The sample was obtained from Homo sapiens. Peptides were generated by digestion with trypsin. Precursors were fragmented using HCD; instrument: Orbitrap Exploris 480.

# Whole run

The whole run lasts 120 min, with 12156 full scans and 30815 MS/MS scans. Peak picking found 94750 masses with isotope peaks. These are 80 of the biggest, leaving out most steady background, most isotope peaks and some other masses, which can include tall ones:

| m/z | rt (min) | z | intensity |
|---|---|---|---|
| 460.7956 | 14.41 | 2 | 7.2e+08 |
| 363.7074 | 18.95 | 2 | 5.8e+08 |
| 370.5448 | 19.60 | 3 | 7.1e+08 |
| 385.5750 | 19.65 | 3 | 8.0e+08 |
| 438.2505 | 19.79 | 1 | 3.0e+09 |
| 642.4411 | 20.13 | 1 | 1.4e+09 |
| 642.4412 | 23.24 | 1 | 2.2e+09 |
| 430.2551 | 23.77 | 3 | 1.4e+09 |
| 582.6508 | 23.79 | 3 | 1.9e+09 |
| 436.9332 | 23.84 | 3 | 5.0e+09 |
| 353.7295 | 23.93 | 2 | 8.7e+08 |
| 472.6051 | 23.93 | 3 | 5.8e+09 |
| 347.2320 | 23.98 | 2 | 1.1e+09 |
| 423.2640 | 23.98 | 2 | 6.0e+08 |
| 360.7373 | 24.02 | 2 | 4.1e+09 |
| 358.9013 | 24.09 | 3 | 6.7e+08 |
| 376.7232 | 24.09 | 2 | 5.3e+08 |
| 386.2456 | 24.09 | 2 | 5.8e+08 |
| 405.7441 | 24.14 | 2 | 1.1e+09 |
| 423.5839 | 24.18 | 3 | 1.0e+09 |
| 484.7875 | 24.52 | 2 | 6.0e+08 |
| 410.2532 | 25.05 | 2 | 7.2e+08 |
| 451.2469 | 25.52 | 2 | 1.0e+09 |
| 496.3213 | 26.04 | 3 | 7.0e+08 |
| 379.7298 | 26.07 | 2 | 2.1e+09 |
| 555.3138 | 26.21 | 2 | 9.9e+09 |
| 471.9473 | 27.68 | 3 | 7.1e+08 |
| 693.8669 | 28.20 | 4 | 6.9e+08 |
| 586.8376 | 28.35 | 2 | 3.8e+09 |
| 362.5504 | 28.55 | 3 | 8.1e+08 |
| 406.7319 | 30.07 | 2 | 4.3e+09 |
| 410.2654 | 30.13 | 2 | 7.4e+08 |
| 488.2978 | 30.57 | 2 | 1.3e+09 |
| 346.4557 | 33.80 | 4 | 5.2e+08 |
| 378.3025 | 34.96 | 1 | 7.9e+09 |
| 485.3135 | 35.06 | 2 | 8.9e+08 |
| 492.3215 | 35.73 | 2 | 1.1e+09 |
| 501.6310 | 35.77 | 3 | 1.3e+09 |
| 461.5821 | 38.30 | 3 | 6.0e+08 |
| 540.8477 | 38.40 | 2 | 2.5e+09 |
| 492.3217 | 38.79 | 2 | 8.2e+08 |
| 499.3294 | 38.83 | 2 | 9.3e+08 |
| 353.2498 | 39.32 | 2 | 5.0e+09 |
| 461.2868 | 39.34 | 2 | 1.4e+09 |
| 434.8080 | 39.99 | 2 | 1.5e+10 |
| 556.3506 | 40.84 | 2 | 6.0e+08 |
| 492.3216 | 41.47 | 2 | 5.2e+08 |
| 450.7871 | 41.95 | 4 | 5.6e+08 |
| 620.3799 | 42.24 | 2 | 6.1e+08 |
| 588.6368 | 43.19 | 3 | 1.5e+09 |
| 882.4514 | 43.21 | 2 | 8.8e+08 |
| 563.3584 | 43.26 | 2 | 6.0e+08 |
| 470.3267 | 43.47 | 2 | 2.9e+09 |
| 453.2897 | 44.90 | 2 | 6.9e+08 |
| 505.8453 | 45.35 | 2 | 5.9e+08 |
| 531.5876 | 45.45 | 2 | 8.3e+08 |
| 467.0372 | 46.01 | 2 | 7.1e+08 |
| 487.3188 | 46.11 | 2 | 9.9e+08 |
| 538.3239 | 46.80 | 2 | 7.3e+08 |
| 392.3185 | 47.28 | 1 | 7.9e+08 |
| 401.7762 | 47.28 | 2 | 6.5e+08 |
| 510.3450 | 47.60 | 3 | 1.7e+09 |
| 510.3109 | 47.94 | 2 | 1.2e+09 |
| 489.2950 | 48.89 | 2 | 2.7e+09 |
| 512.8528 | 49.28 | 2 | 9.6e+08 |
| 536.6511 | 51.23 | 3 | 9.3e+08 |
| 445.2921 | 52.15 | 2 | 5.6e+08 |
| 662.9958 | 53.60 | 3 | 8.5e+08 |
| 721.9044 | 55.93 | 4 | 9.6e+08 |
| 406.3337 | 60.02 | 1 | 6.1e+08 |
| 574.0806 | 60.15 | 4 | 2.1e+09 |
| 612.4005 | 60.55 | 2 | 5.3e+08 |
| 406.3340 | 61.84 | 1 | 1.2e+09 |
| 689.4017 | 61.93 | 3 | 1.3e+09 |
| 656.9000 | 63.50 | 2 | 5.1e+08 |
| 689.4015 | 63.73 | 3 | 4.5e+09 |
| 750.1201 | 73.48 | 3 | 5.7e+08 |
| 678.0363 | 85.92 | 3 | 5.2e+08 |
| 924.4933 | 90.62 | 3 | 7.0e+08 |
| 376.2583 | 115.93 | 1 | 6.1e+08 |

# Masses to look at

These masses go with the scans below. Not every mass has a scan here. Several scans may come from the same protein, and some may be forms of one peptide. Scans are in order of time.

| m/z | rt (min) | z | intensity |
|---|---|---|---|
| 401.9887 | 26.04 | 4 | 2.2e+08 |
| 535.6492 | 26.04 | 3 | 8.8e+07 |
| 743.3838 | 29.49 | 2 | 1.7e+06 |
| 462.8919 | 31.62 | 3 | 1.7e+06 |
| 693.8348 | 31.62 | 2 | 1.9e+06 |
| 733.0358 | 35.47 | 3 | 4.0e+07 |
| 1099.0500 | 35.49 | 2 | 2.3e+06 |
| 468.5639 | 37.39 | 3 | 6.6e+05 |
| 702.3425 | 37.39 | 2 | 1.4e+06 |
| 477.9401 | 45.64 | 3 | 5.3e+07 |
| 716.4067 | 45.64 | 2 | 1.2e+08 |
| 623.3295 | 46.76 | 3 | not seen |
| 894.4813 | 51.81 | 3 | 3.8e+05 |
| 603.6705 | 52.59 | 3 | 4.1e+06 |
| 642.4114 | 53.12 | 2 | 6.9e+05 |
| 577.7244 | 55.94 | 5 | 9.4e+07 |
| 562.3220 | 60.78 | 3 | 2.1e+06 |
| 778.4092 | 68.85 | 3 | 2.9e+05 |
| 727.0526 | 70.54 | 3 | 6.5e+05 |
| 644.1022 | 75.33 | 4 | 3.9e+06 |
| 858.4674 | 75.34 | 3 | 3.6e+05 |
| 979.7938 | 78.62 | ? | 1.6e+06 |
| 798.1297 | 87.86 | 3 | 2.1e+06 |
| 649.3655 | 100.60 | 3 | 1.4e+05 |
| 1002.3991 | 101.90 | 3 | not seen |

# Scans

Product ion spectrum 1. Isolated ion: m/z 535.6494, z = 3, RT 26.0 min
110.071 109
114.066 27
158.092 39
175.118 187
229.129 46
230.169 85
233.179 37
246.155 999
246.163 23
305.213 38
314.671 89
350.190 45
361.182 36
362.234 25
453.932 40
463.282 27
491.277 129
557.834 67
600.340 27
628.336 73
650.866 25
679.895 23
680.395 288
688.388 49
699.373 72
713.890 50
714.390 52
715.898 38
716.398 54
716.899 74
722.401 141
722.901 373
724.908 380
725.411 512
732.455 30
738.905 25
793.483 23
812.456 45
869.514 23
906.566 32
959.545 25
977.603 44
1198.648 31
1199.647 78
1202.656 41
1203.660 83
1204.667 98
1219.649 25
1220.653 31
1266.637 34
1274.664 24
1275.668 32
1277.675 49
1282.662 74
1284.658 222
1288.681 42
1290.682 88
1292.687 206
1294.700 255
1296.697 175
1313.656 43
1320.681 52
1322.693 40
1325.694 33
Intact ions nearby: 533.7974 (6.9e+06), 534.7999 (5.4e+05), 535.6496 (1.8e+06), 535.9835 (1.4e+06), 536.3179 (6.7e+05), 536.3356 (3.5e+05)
Fragment assignments:
175.118 → y1 +R
246.155 → y2 +A
361.182 → y3 +D
793.483 → y4 +K(+304.21)
906.566 → y5 +L
977.603 → y6 +A
557.834 → y7++ +H
362.234 → b1 +(+304.21)-G
491.277 → b2 +E
628.336 → b3 +H
314.671 → b3++
699.373 → b4 +A
350.190 → b4++
812.456 → b5 +L
680.395 → b7++ +K(+304.21)D
158.092 → y1-NH3
229.129 → y2-NH3
463.282 → a2
600.340 → a3
732.455 → internal-ALK(+304.21)D
110.071 → H immonium
305.213 → whole tag
Possible peptides:
- (+304.21)-GEHALK(+304.21)DAR (prob. 99%)

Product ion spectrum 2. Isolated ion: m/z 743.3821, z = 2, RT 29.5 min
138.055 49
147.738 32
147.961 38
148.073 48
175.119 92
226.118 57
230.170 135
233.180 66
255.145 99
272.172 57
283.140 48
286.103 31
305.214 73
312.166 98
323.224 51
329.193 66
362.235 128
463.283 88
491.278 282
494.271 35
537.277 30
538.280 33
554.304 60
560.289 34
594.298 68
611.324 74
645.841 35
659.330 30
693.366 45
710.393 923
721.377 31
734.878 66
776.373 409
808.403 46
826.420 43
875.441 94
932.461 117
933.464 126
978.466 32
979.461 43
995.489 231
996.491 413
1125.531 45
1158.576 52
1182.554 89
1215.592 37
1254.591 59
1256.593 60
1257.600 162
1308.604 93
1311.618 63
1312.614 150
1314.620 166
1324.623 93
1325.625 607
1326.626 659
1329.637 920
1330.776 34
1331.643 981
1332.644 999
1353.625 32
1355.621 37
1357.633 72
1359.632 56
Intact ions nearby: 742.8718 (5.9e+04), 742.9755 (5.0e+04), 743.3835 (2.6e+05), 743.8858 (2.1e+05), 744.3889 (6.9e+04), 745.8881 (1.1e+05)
Fragment assignments:
175.119 → y1 +R
272.172 → y2 +P
329.193 → y3 +G
554.304 → y5 +PQ
611.324 → y6 +G
710.393 → y7 +V
995.489 → y10 +P(+15.99)GD
362.235 → b1 +(+304.21)-G
491.278 → b2 +E
776.373 → b5 +P(+15.99)GD
875.441 → b6 +V
932.461 → b7 +G
255.145 → y2-NH3
312.166 → y3-NH3
537.277 → y5-NH3
594.298 → y6-NH3
693.366 → y7-NH3
978.466 → y10-NH3
463.283 → a2
283.140 → internal-GPQ
286.103 → internal-P(+15.99)GD
305.214 → whole tag
933.464 → b7 13C
Possible peptides:
- (+304.21)-GEP(+15.99)GDVGPQGPR (prob. 70%)

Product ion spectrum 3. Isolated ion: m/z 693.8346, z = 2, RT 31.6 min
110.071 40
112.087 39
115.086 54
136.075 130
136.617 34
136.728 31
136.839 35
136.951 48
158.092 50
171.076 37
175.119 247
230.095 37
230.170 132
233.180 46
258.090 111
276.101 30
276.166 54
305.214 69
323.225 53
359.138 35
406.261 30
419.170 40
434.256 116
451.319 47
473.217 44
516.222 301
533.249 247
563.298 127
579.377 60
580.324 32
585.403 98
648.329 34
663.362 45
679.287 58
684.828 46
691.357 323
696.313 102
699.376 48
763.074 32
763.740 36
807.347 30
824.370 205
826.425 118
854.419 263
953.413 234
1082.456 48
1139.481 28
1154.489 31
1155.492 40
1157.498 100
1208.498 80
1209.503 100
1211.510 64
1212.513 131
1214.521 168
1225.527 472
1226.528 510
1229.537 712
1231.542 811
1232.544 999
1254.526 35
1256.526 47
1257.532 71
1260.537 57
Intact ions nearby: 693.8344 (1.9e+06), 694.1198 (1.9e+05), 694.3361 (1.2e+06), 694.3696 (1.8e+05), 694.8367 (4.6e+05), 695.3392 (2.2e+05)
Fragment assignments:
175.119 → y1 +R
276.166 → y2 +T
533.249 → y4 +PC(+57.02)
696.313 → y5 +Y
824.370 → y6 +Q
953.413 → y7 +E
434.256 → b1 +(+304.21)-E
563.298 → b2 +E
691.357 → b3 +Q
854.419 → b4 +Y
158.092 → y1-NH3
419.170 → y3-NH3
516.222 → y4-NH3
679.287 → y5-NH3
807.347 → y6-NH3
406.261 → a1
663.362 → a3
826.425 → a4
684.828 → prec-H2O++
359.138 → internal-PC(+57.02)T
112.087 → R-NH3 immonium
136.075 → Y immonium
305.214 → whole tag
Possible peptides:
- (+304.21)-EEQYPC(+57.02)TR (prob. 99%)

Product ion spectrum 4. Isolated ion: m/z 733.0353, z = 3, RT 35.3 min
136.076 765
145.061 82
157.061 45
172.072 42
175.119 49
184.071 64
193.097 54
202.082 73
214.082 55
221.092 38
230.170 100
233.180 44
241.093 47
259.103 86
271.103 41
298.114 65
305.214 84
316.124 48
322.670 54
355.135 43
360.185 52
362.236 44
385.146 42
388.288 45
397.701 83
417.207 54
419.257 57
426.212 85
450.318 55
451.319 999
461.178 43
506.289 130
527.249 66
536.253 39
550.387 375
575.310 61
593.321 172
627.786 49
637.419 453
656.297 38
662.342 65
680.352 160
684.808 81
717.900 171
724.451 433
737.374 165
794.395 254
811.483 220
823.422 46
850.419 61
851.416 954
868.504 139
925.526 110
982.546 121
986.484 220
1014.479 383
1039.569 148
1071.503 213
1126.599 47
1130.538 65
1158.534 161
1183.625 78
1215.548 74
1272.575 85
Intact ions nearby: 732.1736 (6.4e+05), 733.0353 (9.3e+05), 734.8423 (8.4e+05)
Fragment assignments:
451.319 → y1 +K(+304.21)
550.387 → y2 +V
637.419 → y3 +S
724.451 → y4 +S
811.483 → y5 +S
868.504 → y6 +G
925.526 → y7 +G
982.546 → y8 +G
1039.569 → y9 +G
1126.599 → y10 +S
1183.625 → y11 +G
362.236 → b1 +(+304.21)-G
419.257 → b2 +G
506.289 → b3 +S
593.321 → b4 +S
680.352 → b5 +S
737.374 → b6 +G
794.395 → b7 +G
851.416 → b8 +G
1014.479 → b9 +Y
1071.503 → b10 +G
1158.534 → b11 +S
1215.548 → b12 +G
1272.575 → b13 +G
575.310 → b4-H2O
662.342 → b5-H2O
823.422 → a8
986.484 → a9
1130.538 → a11
145.061 → internal-GS
172.072 → internal-GGG
184.071 → internal-SGG-H2O
193.097 → internal-GY-CO
202.082 → internal-SGG
221.092 → internal-GY
259.103 → internal-SGGG
136.076 → Y immonium
305.214 → whole tag
Possible peptides:
- (+304.21)-GGSSSGGGYGSGGGGSSSVK(+304.21) (prob. 99%)

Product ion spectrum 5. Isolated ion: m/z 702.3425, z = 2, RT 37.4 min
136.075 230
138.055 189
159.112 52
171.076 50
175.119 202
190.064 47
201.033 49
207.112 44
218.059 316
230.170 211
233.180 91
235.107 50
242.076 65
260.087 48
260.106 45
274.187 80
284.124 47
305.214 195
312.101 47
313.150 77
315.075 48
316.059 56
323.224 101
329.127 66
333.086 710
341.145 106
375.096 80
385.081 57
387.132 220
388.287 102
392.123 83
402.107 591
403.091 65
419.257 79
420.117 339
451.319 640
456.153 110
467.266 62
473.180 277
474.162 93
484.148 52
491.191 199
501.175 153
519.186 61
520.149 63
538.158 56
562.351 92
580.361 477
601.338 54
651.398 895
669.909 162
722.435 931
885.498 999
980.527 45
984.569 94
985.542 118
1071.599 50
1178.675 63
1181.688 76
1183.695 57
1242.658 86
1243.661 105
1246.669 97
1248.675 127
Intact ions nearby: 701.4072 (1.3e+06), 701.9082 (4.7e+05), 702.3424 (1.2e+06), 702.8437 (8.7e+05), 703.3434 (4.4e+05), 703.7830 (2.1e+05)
Fragment assignments:
451.319 → y1 +K(+304.21)
580.361 → y2 +E
651.398 → y3 +A
722.435 → y4 +A
885.498 → y5 +Y
984.569 → y6 +V
1071.599 → y7 +S
218.059 → b2 +C(+57.02)G
333.086 → b3 +D
420.117 → b4 +S
519.186 → b5 +V
562.351 → y2-H2O
315.075 → b3-H2O
402.107 → b4-H2O
501.175 → b5-H2O
190.064 → a2
392.123 → a4
491.191 → a5
207.112 → internal-YA-CO
235.107 → internal-YA
242.076 → internal-GDS-H2O
260.087 → internal-GDS
136.075 → Y immonium
305.214 → whole tag
Possible peptides:
- C(+57.02)GDSVYAAEK(+304.21) (prob. 99%)

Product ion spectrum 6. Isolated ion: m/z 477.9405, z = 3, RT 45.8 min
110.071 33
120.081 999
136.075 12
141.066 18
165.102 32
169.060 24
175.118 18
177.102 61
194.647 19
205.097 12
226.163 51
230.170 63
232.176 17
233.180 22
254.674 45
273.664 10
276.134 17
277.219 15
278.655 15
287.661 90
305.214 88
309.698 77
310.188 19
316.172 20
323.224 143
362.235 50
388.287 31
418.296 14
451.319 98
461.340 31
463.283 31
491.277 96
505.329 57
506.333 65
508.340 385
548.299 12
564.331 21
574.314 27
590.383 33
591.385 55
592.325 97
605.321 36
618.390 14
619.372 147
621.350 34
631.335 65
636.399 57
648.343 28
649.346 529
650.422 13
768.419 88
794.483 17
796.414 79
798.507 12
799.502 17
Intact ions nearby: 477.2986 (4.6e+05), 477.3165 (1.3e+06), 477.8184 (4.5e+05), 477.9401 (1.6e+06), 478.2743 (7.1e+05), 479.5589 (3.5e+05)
Fragment assignments:
451.319 → y1 +K(+304.21)
226.163 → y1++
508.340 → y2 +G
254.674 → y2++
636.399 → y3 +Q
362.235 → b1 +(+304.21)-G
491.277 → b2 +E
592.325 → b3 +T
649.346 → b4 +G
796.414 → b5 +F
618.390 → y3-H2O
619.372 → y3-NH3
310.188 → y3-NH3++
574.314 → b3-H2O
631.335 → b4-H2O
463.283 → a2
564.331 → a3
621.350 → a4
768.419 → a5
177.102 → internal-GF-CO
205.097 → internal-GF
276.134 → internal-FQ
120.081 → F immonium
305.214 → whole tag
Possible peptides:
- (+304.21)-GETGFQGK(+304.21) (prob. 99%)

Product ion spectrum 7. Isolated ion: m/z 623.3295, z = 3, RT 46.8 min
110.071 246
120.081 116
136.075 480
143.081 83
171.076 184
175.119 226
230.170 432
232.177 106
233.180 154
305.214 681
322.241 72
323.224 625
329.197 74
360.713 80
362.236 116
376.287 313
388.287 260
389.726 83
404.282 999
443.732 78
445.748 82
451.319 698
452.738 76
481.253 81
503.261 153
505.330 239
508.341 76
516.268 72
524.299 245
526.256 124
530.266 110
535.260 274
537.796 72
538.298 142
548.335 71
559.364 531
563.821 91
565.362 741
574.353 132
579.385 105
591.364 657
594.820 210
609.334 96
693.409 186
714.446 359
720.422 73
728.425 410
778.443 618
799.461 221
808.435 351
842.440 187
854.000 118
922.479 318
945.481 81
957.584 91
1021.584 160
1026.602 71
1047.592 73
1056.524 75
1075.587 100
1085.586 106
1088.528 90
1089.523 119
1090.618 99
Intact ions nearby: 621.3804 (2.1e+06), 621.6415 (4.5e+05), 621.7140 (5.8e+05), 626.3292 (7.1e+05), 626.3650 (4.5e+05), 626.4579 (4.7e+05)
Fragment assignments:
451.319 → y1 +K(+304.21)
565.362 → y2 +N
728.425 → y3 +Y
799.461 → y4 +A
404.282 → b1 +(+304.21)-V
505.330 → b2 +T
693.409 → b4 +ST
808.435 → b5 +N(+0.98)
922.479 → b6 +N
548.335 → y2-NH3
574.353 → b3-H2O
376.287 → a1
136.075 → Y immonium
305.214 → whole tag
Possible peptides:
- (+304.21)-VTSTN(+0.98)NM(+15.99)AYNK(+304.21) (prob. 98%)

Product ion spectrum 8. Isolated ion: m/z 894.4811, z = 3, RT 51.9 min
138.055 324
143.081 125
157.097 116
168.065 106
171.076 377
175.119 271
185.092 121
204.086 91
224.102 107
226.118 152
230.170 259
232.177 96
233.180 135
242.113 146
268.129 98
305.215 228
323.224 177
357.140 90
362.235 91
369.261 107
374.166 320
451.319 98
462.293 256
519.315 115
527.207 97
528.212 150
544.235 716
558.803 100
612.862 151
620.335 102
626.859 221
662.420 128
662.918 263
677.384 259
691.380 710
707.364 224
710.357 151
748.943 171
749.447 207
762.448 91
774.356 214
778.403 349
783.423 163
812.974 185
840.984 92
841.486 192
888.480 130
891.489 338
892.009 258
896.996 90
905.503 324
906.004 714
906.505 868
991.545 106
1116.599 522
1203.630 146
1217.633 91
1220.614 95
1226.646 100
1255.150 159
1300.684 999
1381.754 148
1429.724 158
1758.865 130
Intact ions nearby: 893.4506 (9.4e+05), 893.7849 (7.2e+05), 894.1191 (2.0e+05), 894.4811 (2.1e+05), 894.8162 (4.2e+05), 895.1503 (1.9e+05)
Fragment assignments:
175.119 → y1 +R
620.335 → y6
707.364 → y7 +S
778.403 → y8 +A
891.489 → y9 +L
1116.599 → y11 +PQ
558.803 → y11++
1203.630 → y12 +S
1300.684 → y13 +P
1429.724 → y14 +E
1758.865 → y17 +NSQ
369.261 → b1++ +(+304.21)-K(+304.21)
462.293 → b3++ +AN(+0.98)
519.315 → b4++ +N
626.859 → b6++ +SQ
1381.754 → b7 +E
691.380 → b7++
783.423 → b9++ +PS
888.480 → prec-H2O+++
305.215 → whole tag
Possible peptides:
- (+304.21)-K(+304.21)AN(+0.98)NSQEPSPQLASSVASTR (prob. 95%)

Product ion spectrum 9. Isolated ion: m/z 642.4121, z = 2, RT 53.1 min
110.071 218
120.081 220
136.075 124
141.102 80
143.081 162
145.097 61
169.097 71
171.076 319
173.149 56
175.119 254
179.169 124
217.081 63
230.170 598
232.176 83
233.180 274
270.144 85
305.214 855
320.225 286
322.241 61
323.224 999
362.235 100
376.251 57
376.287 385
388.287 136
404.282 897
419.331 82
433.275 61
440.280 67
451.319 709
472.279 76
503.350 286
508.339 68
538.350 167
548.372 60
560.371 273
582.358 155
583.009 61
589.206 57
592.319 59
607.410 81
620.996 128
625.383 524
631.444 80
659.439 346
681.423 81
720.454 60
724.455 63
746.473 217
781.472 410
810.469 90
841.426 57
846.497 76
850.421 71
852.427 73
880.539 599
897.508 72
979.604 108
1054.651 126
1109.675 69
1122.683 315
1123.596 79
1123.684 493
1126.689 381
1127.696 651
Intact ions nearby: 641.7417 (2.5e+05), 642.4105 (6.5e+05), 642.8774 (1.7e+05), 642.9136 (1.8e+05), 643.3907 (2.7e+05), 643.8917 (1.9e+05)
Fragment assignments:
451.319 → y1 +K(+304.21)
538.350 → y2 +S
625.383 → y3 +S
724.455 → y4 +V
781.472 → y5 +G
880.539 → y6 +V
404.282 → b1 +(+304.21)-V
503.350 → b2 +V
560.371 → b3 +G
659.439 → b4 +V
746.473 → b5 +S
376.287 → a1
631.444 → a4
305.214 → whole tag
Possible peptides:
- (+304.21)-VVGVSSK(+304.21) (prob. 99%)

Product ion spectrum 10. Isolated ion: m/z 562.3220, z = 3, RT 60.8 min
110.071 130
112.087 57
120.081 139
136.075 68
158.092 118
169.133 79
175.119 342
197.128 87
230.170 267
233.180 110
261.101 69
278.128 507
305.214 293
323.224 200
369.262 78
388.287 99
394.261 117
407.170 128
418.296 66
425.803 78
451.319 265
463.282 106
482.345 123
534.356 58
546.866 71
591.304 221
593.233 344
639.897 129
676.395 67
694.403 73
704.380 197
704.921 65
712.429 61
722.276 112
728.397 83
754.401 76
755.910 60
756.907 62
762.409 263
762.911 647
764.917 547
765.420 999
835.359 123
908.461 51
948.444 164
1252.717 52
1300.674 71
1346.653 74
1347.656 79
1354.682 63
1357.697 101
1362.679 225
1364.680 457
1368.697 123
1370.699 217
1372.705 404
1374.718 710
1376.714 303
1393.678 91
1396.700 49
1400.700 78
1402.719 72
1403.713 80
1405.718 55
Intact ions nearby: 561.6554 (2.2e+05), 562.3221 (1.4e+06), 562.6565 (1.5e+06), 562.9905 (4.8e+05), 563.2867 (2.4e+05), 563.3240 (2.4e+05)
Fragment assignments:
175.119 → y1 +R
278.128 → y2 +C
407.170 → y3 +E
593.233 → y5 +GE
722.276 → y6 +E
835.359 → y7 +L
948.444 → y8 +L
369.262 → b1++ +(+304.21)-K(+304.21)
425.803 → b2++ +L
482.345 → b3++ +L
546.866 → b4++ +E
639.897 → b6++ +GE
158.092 → y1-NH3
261.101 → y2-NH3
112.087 → R-NH3 immonium
305.214 → whole tag
Possible peptides:
- (+304.21)-K(+304.21)LLEGEECR (prob. 99%)

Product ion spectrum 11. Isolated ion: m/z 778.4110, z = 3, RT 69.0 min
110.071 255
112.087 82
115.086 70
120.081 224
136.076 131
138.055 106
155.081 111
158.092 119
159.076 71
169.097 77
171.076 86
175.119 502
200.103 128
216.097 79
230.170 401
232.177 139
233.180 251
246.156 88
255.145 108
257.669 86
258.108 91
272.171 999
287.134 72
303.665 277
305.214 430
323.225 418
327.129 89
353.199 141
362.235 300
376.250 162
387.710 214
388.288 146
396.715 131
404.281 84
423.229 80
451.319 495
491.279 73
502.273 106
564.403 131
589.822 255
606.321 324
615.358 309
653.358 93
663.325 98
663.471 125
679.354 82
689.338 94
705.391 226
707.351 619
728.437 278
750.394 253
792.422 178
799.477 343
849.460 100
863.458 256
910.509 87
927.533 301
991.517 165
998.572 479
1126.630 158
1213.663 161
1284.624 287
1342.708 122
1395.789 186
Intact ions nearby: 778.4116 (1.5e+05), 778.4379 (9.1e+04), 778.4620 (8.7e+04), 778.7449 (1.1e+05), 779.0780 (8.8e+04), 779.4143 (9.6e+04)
Fragment assignments:
175.119 → y1 +R
246.156 → y2 +A
502.273 → y4 +QQ
615.358 → y5 +L
728.437 → y6 +I
799.477 → y7 +A
927.533 → y8 +Q
998.572 → y9 +A
1126.630 → y10 +Q
1213.663 → y11 +S
1342.708 → y12 +E
362.235 → b1 +(+304.21)-G
606.321 → b3 +PM(+15.99)
705.391 → b4 +V
792.422 → b5 +S
863.458 → b6 +A
991.517 → b7 +Q
158.092 → y1-NH3
910.509 → y8-NH3
491.279 → y9-NH3++
287.134 → internal-SAQ
112.087 → R-NH3 immonium
305.214 → whole tag
Possible peptides:
- (+304.21)-GPM(+15.99)VSAQESQAQAILQQAR (prob. 99%)

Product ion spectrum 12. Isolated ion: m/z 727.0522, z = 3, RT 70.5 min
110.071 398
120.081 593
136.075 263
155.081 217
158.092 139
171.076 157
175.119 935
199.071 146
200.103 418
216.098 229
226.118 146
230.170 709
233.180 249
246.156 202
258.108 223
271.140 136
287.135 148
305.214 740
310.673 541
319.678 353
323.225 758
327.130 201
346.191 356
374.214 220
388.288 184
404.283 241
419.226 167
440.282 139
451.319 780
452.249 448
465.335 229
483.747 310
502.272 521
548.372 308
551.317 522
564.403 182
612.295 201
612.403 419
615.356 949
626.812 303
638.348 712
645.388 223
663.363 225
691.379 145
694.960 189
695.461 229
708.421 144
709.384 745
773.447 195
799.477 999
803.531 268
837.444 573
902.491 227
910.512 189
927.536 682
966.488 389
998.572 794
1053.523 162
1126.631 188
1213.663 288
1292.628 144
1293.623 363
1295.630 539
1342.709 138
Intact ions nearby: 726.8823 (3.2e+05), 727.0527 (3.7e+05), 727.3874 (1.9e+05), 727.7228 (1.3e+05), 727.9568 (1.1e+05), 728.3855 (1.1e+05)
Relative to scan 11, this peptide measures about 154.08 Da lighter. Recurring here: scan 11's y4, y5, y7, y8, y9, y10, y11 and y12. Moved by the same mass: that scan's b3 to 452.249 (b1 here), b4 to 551.317 (b2 here), b5 to 638.348 (b3 here), b6 to 709.384 (b4 here), b7 to 837.444 (b5 here).
Fragment assignments:
175.119 → y1 +R
246.156 → y2 +A
374.214 → y3 +Q
502.272 → y4 +Q
615.356 → y5 +L
799.477 → y7 +AI
927.536 → y8 +Q
998.572 → y9 +A
1126.631 → y10 +Q
1213.663 → y11 +S
1342.709 → y12 +E
452.249 → b1 +(+304.21)-M(+15.99)
551.317 → b2 +V
638.348 → b3 +S
709.384 → b4 +A
837.444 → b5 +Q
966.488 → b6 +E
1053.523 → b7 +S
158.092 → y1-NH3
910.512 → y8-NH3
645.388 → b4-CH4SO
691.379 → b4-H2O
773.447 → b5-CH4SO
902.491 → b6-CH4SO
200.103 → internal-AQ
216.098 → internal-SQ
258.108 → internal-QE
271.140 → internal-AQA
287.135 → internal-SAQ
305.214 → whole tag
Possible peptides:
- (+304.21)-M(+15.99)VSAQESQAQAILQQAR (prob. 99%)

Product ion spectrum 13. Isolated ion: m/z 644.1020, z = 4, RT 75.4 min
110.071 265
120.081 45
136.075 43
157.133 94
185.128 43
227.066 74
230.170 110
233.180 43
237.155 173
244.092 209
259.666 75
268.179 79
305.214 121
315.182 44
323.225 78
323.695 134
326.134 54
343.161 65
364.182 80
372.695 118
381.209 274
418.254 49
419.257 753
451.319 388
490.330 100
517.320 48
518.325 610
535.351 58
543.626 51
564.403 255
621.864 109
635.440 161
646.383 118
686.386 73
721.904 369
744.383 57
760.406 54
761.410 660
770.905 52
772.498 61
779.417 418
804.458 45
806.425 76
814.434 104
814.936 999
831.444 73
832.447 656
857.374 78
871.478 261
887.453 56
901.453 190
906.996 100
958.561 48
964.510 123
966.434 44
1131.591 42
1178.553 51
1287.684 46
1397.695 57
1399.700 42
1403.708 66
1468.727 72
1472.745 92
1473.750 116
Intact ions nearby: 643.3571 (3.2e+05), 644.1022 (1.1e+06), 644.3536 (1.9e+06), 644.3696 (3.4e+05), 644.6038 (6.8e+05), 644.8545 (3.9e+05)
Fragment assignments:
451.319 → y1 +K(+304.21)
564.403 → y2 +L
635.440 → y3 +A
772.498 → y4 +H
958.561 → y6 +GE
621.864 → y8++ +QR
686.386 → y9++ +E
721.904 → y10++ +A
779.417 → y11++ +D
814.936 → y12++ +A
543.626 → y12+++
871.478 → y13++ +I
906.996 → y14++ +A
964.510 → y15++ +D
419.257 → b1 +(+304.21)-N
518.325 → b2 +V
646.383 → b3 +Q
761.410 → b4 +D
832.447 → b5 +A
1131.591 → b8 +IAD
901.453 → b14++
770.905 → y11-NH3++
806.425 → y12-NH3++
744.383 → b4-NH3
814.434 → b5-H2O
490.330 → a2
157.133 → internal-AI-CO
185.128 → internal-AI
244.092 → internal-QD
343.161 → internal-VQD
110.071 → H immonium
305.214 → whole tag
Possible peptides:
- (+304.21)-NVQDAIADAEQRGEHALK(+304.21) (prob. 99%)

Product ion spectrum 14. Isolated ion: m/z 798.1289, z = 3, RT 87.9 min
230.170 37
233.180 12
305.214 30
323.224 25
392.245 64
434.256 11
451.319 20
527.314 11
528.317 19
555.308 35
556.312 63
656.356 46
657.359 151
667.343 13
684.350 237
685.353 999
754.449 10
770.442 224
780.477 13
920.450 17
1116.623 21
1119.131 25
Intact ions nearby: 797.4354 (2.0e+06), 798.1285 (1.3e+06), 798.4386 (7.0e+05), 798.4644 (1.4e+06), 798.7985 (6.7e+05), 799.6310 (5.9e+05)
Fragment assignments:
451.319 → y1 +K(+304.21)
780.477 → y4 +SEL
434.256 → b1 +(+304.21)-E
920.450 → b5
305.214 → whole tag
Possible peptides:
- (+304.21)-ELEEDFIK(+304.21)SELK(+304.21) (prob. 90%)

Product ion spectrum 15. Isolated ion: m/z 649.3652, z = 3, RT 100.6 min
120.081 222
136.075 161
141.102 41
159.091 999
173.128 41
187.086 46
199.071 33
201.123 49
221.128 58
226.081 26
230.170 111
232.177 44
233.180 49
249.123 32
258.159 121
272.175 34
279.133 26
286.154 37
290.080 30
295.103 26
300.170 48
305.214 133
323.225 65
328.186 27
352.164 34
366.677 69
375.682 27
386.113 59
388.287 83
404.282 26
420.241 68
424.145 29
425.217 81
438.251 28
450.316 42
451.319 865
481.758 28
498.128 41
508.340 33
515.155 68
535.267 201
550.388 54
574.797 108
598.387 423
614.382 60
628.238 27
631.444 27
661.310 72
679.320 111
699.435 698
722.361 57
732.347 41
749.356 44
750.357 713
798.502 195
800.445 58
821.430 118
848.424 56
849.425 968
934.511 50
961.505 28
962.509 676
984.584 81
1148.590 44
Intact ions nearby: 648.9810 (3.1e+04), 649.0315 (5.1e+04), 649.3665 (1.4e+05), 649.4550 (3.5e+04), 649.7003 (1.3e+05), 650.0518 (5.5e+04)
Fragment assignments:
451.319 → y1 +K(+304.21)
598.387 → y2 +F
699.435 → y3 +T
798.502 → y4 +V
984.584 → y5 +W
420.241 → b1 +(+304.21)-D
535.267 → b2 +D
679.320 → b4 +GS
750.357 → b5 +A
849.425 → b6 +V
962.509 → b7 +I
1148.590 → b8 +W
661.310 → b4-H2O
732.347 → b5-H2O
722.361 → a5
821.430 → a6
934.511 → a7
173.128 → internal-VT-CO
201.123 → internal-VT
221.128 → internal-TF-CO
249.123 → internal-TF
258.159 → internal-WV-CO
272.175 → internal-IW-CO
286.154 → internal-WV
300.170 → internal-IW
120.081 → F immonium
159.091 → W immonium
305.214 → whole tag
Possible peptides:
- (+304.21)-DDGSAVIWVTFK(+304.21) (prob. 99%)

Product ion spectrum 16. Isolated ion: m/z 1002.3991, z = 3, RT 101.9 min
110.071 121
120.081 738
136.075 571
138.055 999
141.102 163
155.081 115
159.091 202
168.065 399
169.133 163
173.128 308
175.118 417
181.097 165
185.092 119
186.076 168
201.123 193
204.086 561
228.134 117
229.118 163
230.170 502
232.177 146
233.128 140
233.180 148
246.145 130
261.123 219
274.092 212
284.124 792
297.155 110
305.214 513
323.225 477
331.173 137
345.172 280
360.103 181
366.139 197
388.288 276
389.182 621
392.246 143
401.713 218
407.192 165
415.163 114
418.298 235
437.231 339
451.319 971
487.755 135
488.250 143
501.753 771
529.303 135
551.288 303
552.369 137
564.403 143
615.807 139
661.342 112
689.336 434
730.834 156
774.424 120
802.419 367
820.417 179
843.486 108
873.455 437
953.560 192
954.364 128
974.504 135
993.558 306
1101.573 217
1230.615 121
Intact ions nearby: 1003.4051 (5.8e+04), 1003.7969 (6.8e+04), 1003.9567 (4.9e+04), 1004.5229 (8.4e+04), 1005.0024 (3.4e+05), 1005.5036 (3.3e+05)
Fragment assignments: nothing assigned
Possible peptides: no confident match

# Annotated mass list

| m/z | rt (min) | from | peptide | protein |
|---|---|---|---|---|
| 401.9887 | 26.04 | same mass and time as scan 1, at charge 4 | (+304.21)-GEHALK(+304.21)DAR | KRT2 (or a close relative), a contaminant |
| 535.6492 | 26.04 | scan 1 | (+304.21)-GEHALK(+304.21)DAR | KRT2 (or a close relative), a contaminant |
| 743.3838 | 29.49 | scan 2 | (+304.21)-GEP(+15.99)GDVGPQGPR (uncertain) | COL5A1, if the peptide is right |
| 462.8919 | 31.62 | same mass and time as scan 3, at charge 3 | (+304.21)-EEQYPC(+57.02)TR | MFAP2 |
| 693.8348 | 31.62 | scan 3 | (+304.21)-EEQYPC(+57.02)TR | MFAP2 |
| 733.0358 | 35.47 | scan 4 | (+304.21)-GGSSSGGGYGSGGGGSSSVK(+304.21) | KRT2 (or a close relative), a contaminant |
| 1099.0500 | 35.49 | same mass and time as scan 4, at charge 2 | (+304.21)-GGSSSGGGYGSGGGGSSSVK(+304.21) | KRT2 (or a close relative), a contaminant |
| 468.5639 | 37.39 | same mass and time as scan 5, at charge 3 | C(+57.02)GDSVYAAEK(+304.21) | CSRP2 |
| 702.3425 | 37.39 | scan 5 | C(+57.02)GDSVYAAEK(+304.21) | CSRP2 |
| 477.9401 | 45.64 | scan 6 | (+304.21)-GETGFQGK(+304.21) | COL5A1 (or a close relative) |
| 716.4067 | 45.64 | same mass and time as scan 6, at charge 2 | (+304.21)-GETGFQGK(+304.21) | COL5A1 (or a close relative) |
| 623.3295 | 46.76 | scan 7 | (+304.21)-VTSTN(+0.98)NM(+15.99)AYNK(+304.21) | PDLIM5 |
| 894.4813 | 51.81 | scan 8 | (+304.21)-K(+304.21)AN(+0.98)NSQEPSPQLASSVASTR | PDLIM5 |
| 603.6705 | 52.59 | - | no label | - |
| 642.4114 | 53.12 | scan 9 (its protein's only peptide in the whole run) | (+304.21)-VVGVSSK(+304.21) | ARHGAP10 (rests on one peptide) |
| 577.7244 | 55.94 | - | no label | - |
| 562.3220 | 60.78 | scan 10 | (+304.21)-K(+304.21)LLEGEECR | KRT2 (or a close relative), a contaminant |
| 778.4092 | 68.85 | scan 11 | (+304.21)-GPM(+15.99)VSAQESQAQAILQQAR | COL5A1 |
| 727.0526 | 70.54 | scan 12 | (+304.21)-M(+15.99)VSAQESQAQAILQQAR | COL5A1 |
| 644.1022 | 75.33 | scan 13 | (+304.21)-NVQDAIADAEQRGEHALK(+304.21) | KRT2 (or a close relative), a contaminant |
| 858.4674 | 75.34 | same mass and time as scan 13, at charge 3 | (+304.21)-NVQDAIADAEQRGEHALK(+304.21) | KRT2 (or a close relative), a contaminant |
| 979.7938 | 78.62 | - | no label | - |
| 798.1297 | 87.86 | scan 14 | (+304.21)-ELEEDFIK(+304.21)SELK(+304.21) | COTL1 |
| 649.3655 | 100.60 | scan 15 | (+304.21)-DDGSAVIWVTFK(+304.21) | COTL1 |
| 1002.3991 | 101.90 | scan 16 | no label | - |

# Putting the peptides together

- Scans 1, 4, 10 and 13: 4 peptides of Keratin, type II cytoskeletal 2 epidermal (KRT2, P35908), a common contaminant. These scans cover residues 419-439, 482-490 and 604-623 of its 639 residues. 1 of the peptides could also come from a close relative.
- Scans 6, 11 and 12: 3 peptides of Collagen alpha-1(V) chain (COL5A1, P20908). These scans cover residues 536-554 and 982-989 of its 1838 residues. 1 of the peptides could also come from a close relative. Scan 2 may belong here too.
- Scans 7 and 8: 2 peptides of PDZ and LIM domain protein 5 (PDLIM5, Q96HC4). These scans cover residues 117-127 and 305-324 of its 596 residues.
- Scans 14 and 15: 2 peptides of Coactosin-like protein (COTL1, Q14019). These scans cover residues 19-30 and 119-130 of its 142 residues.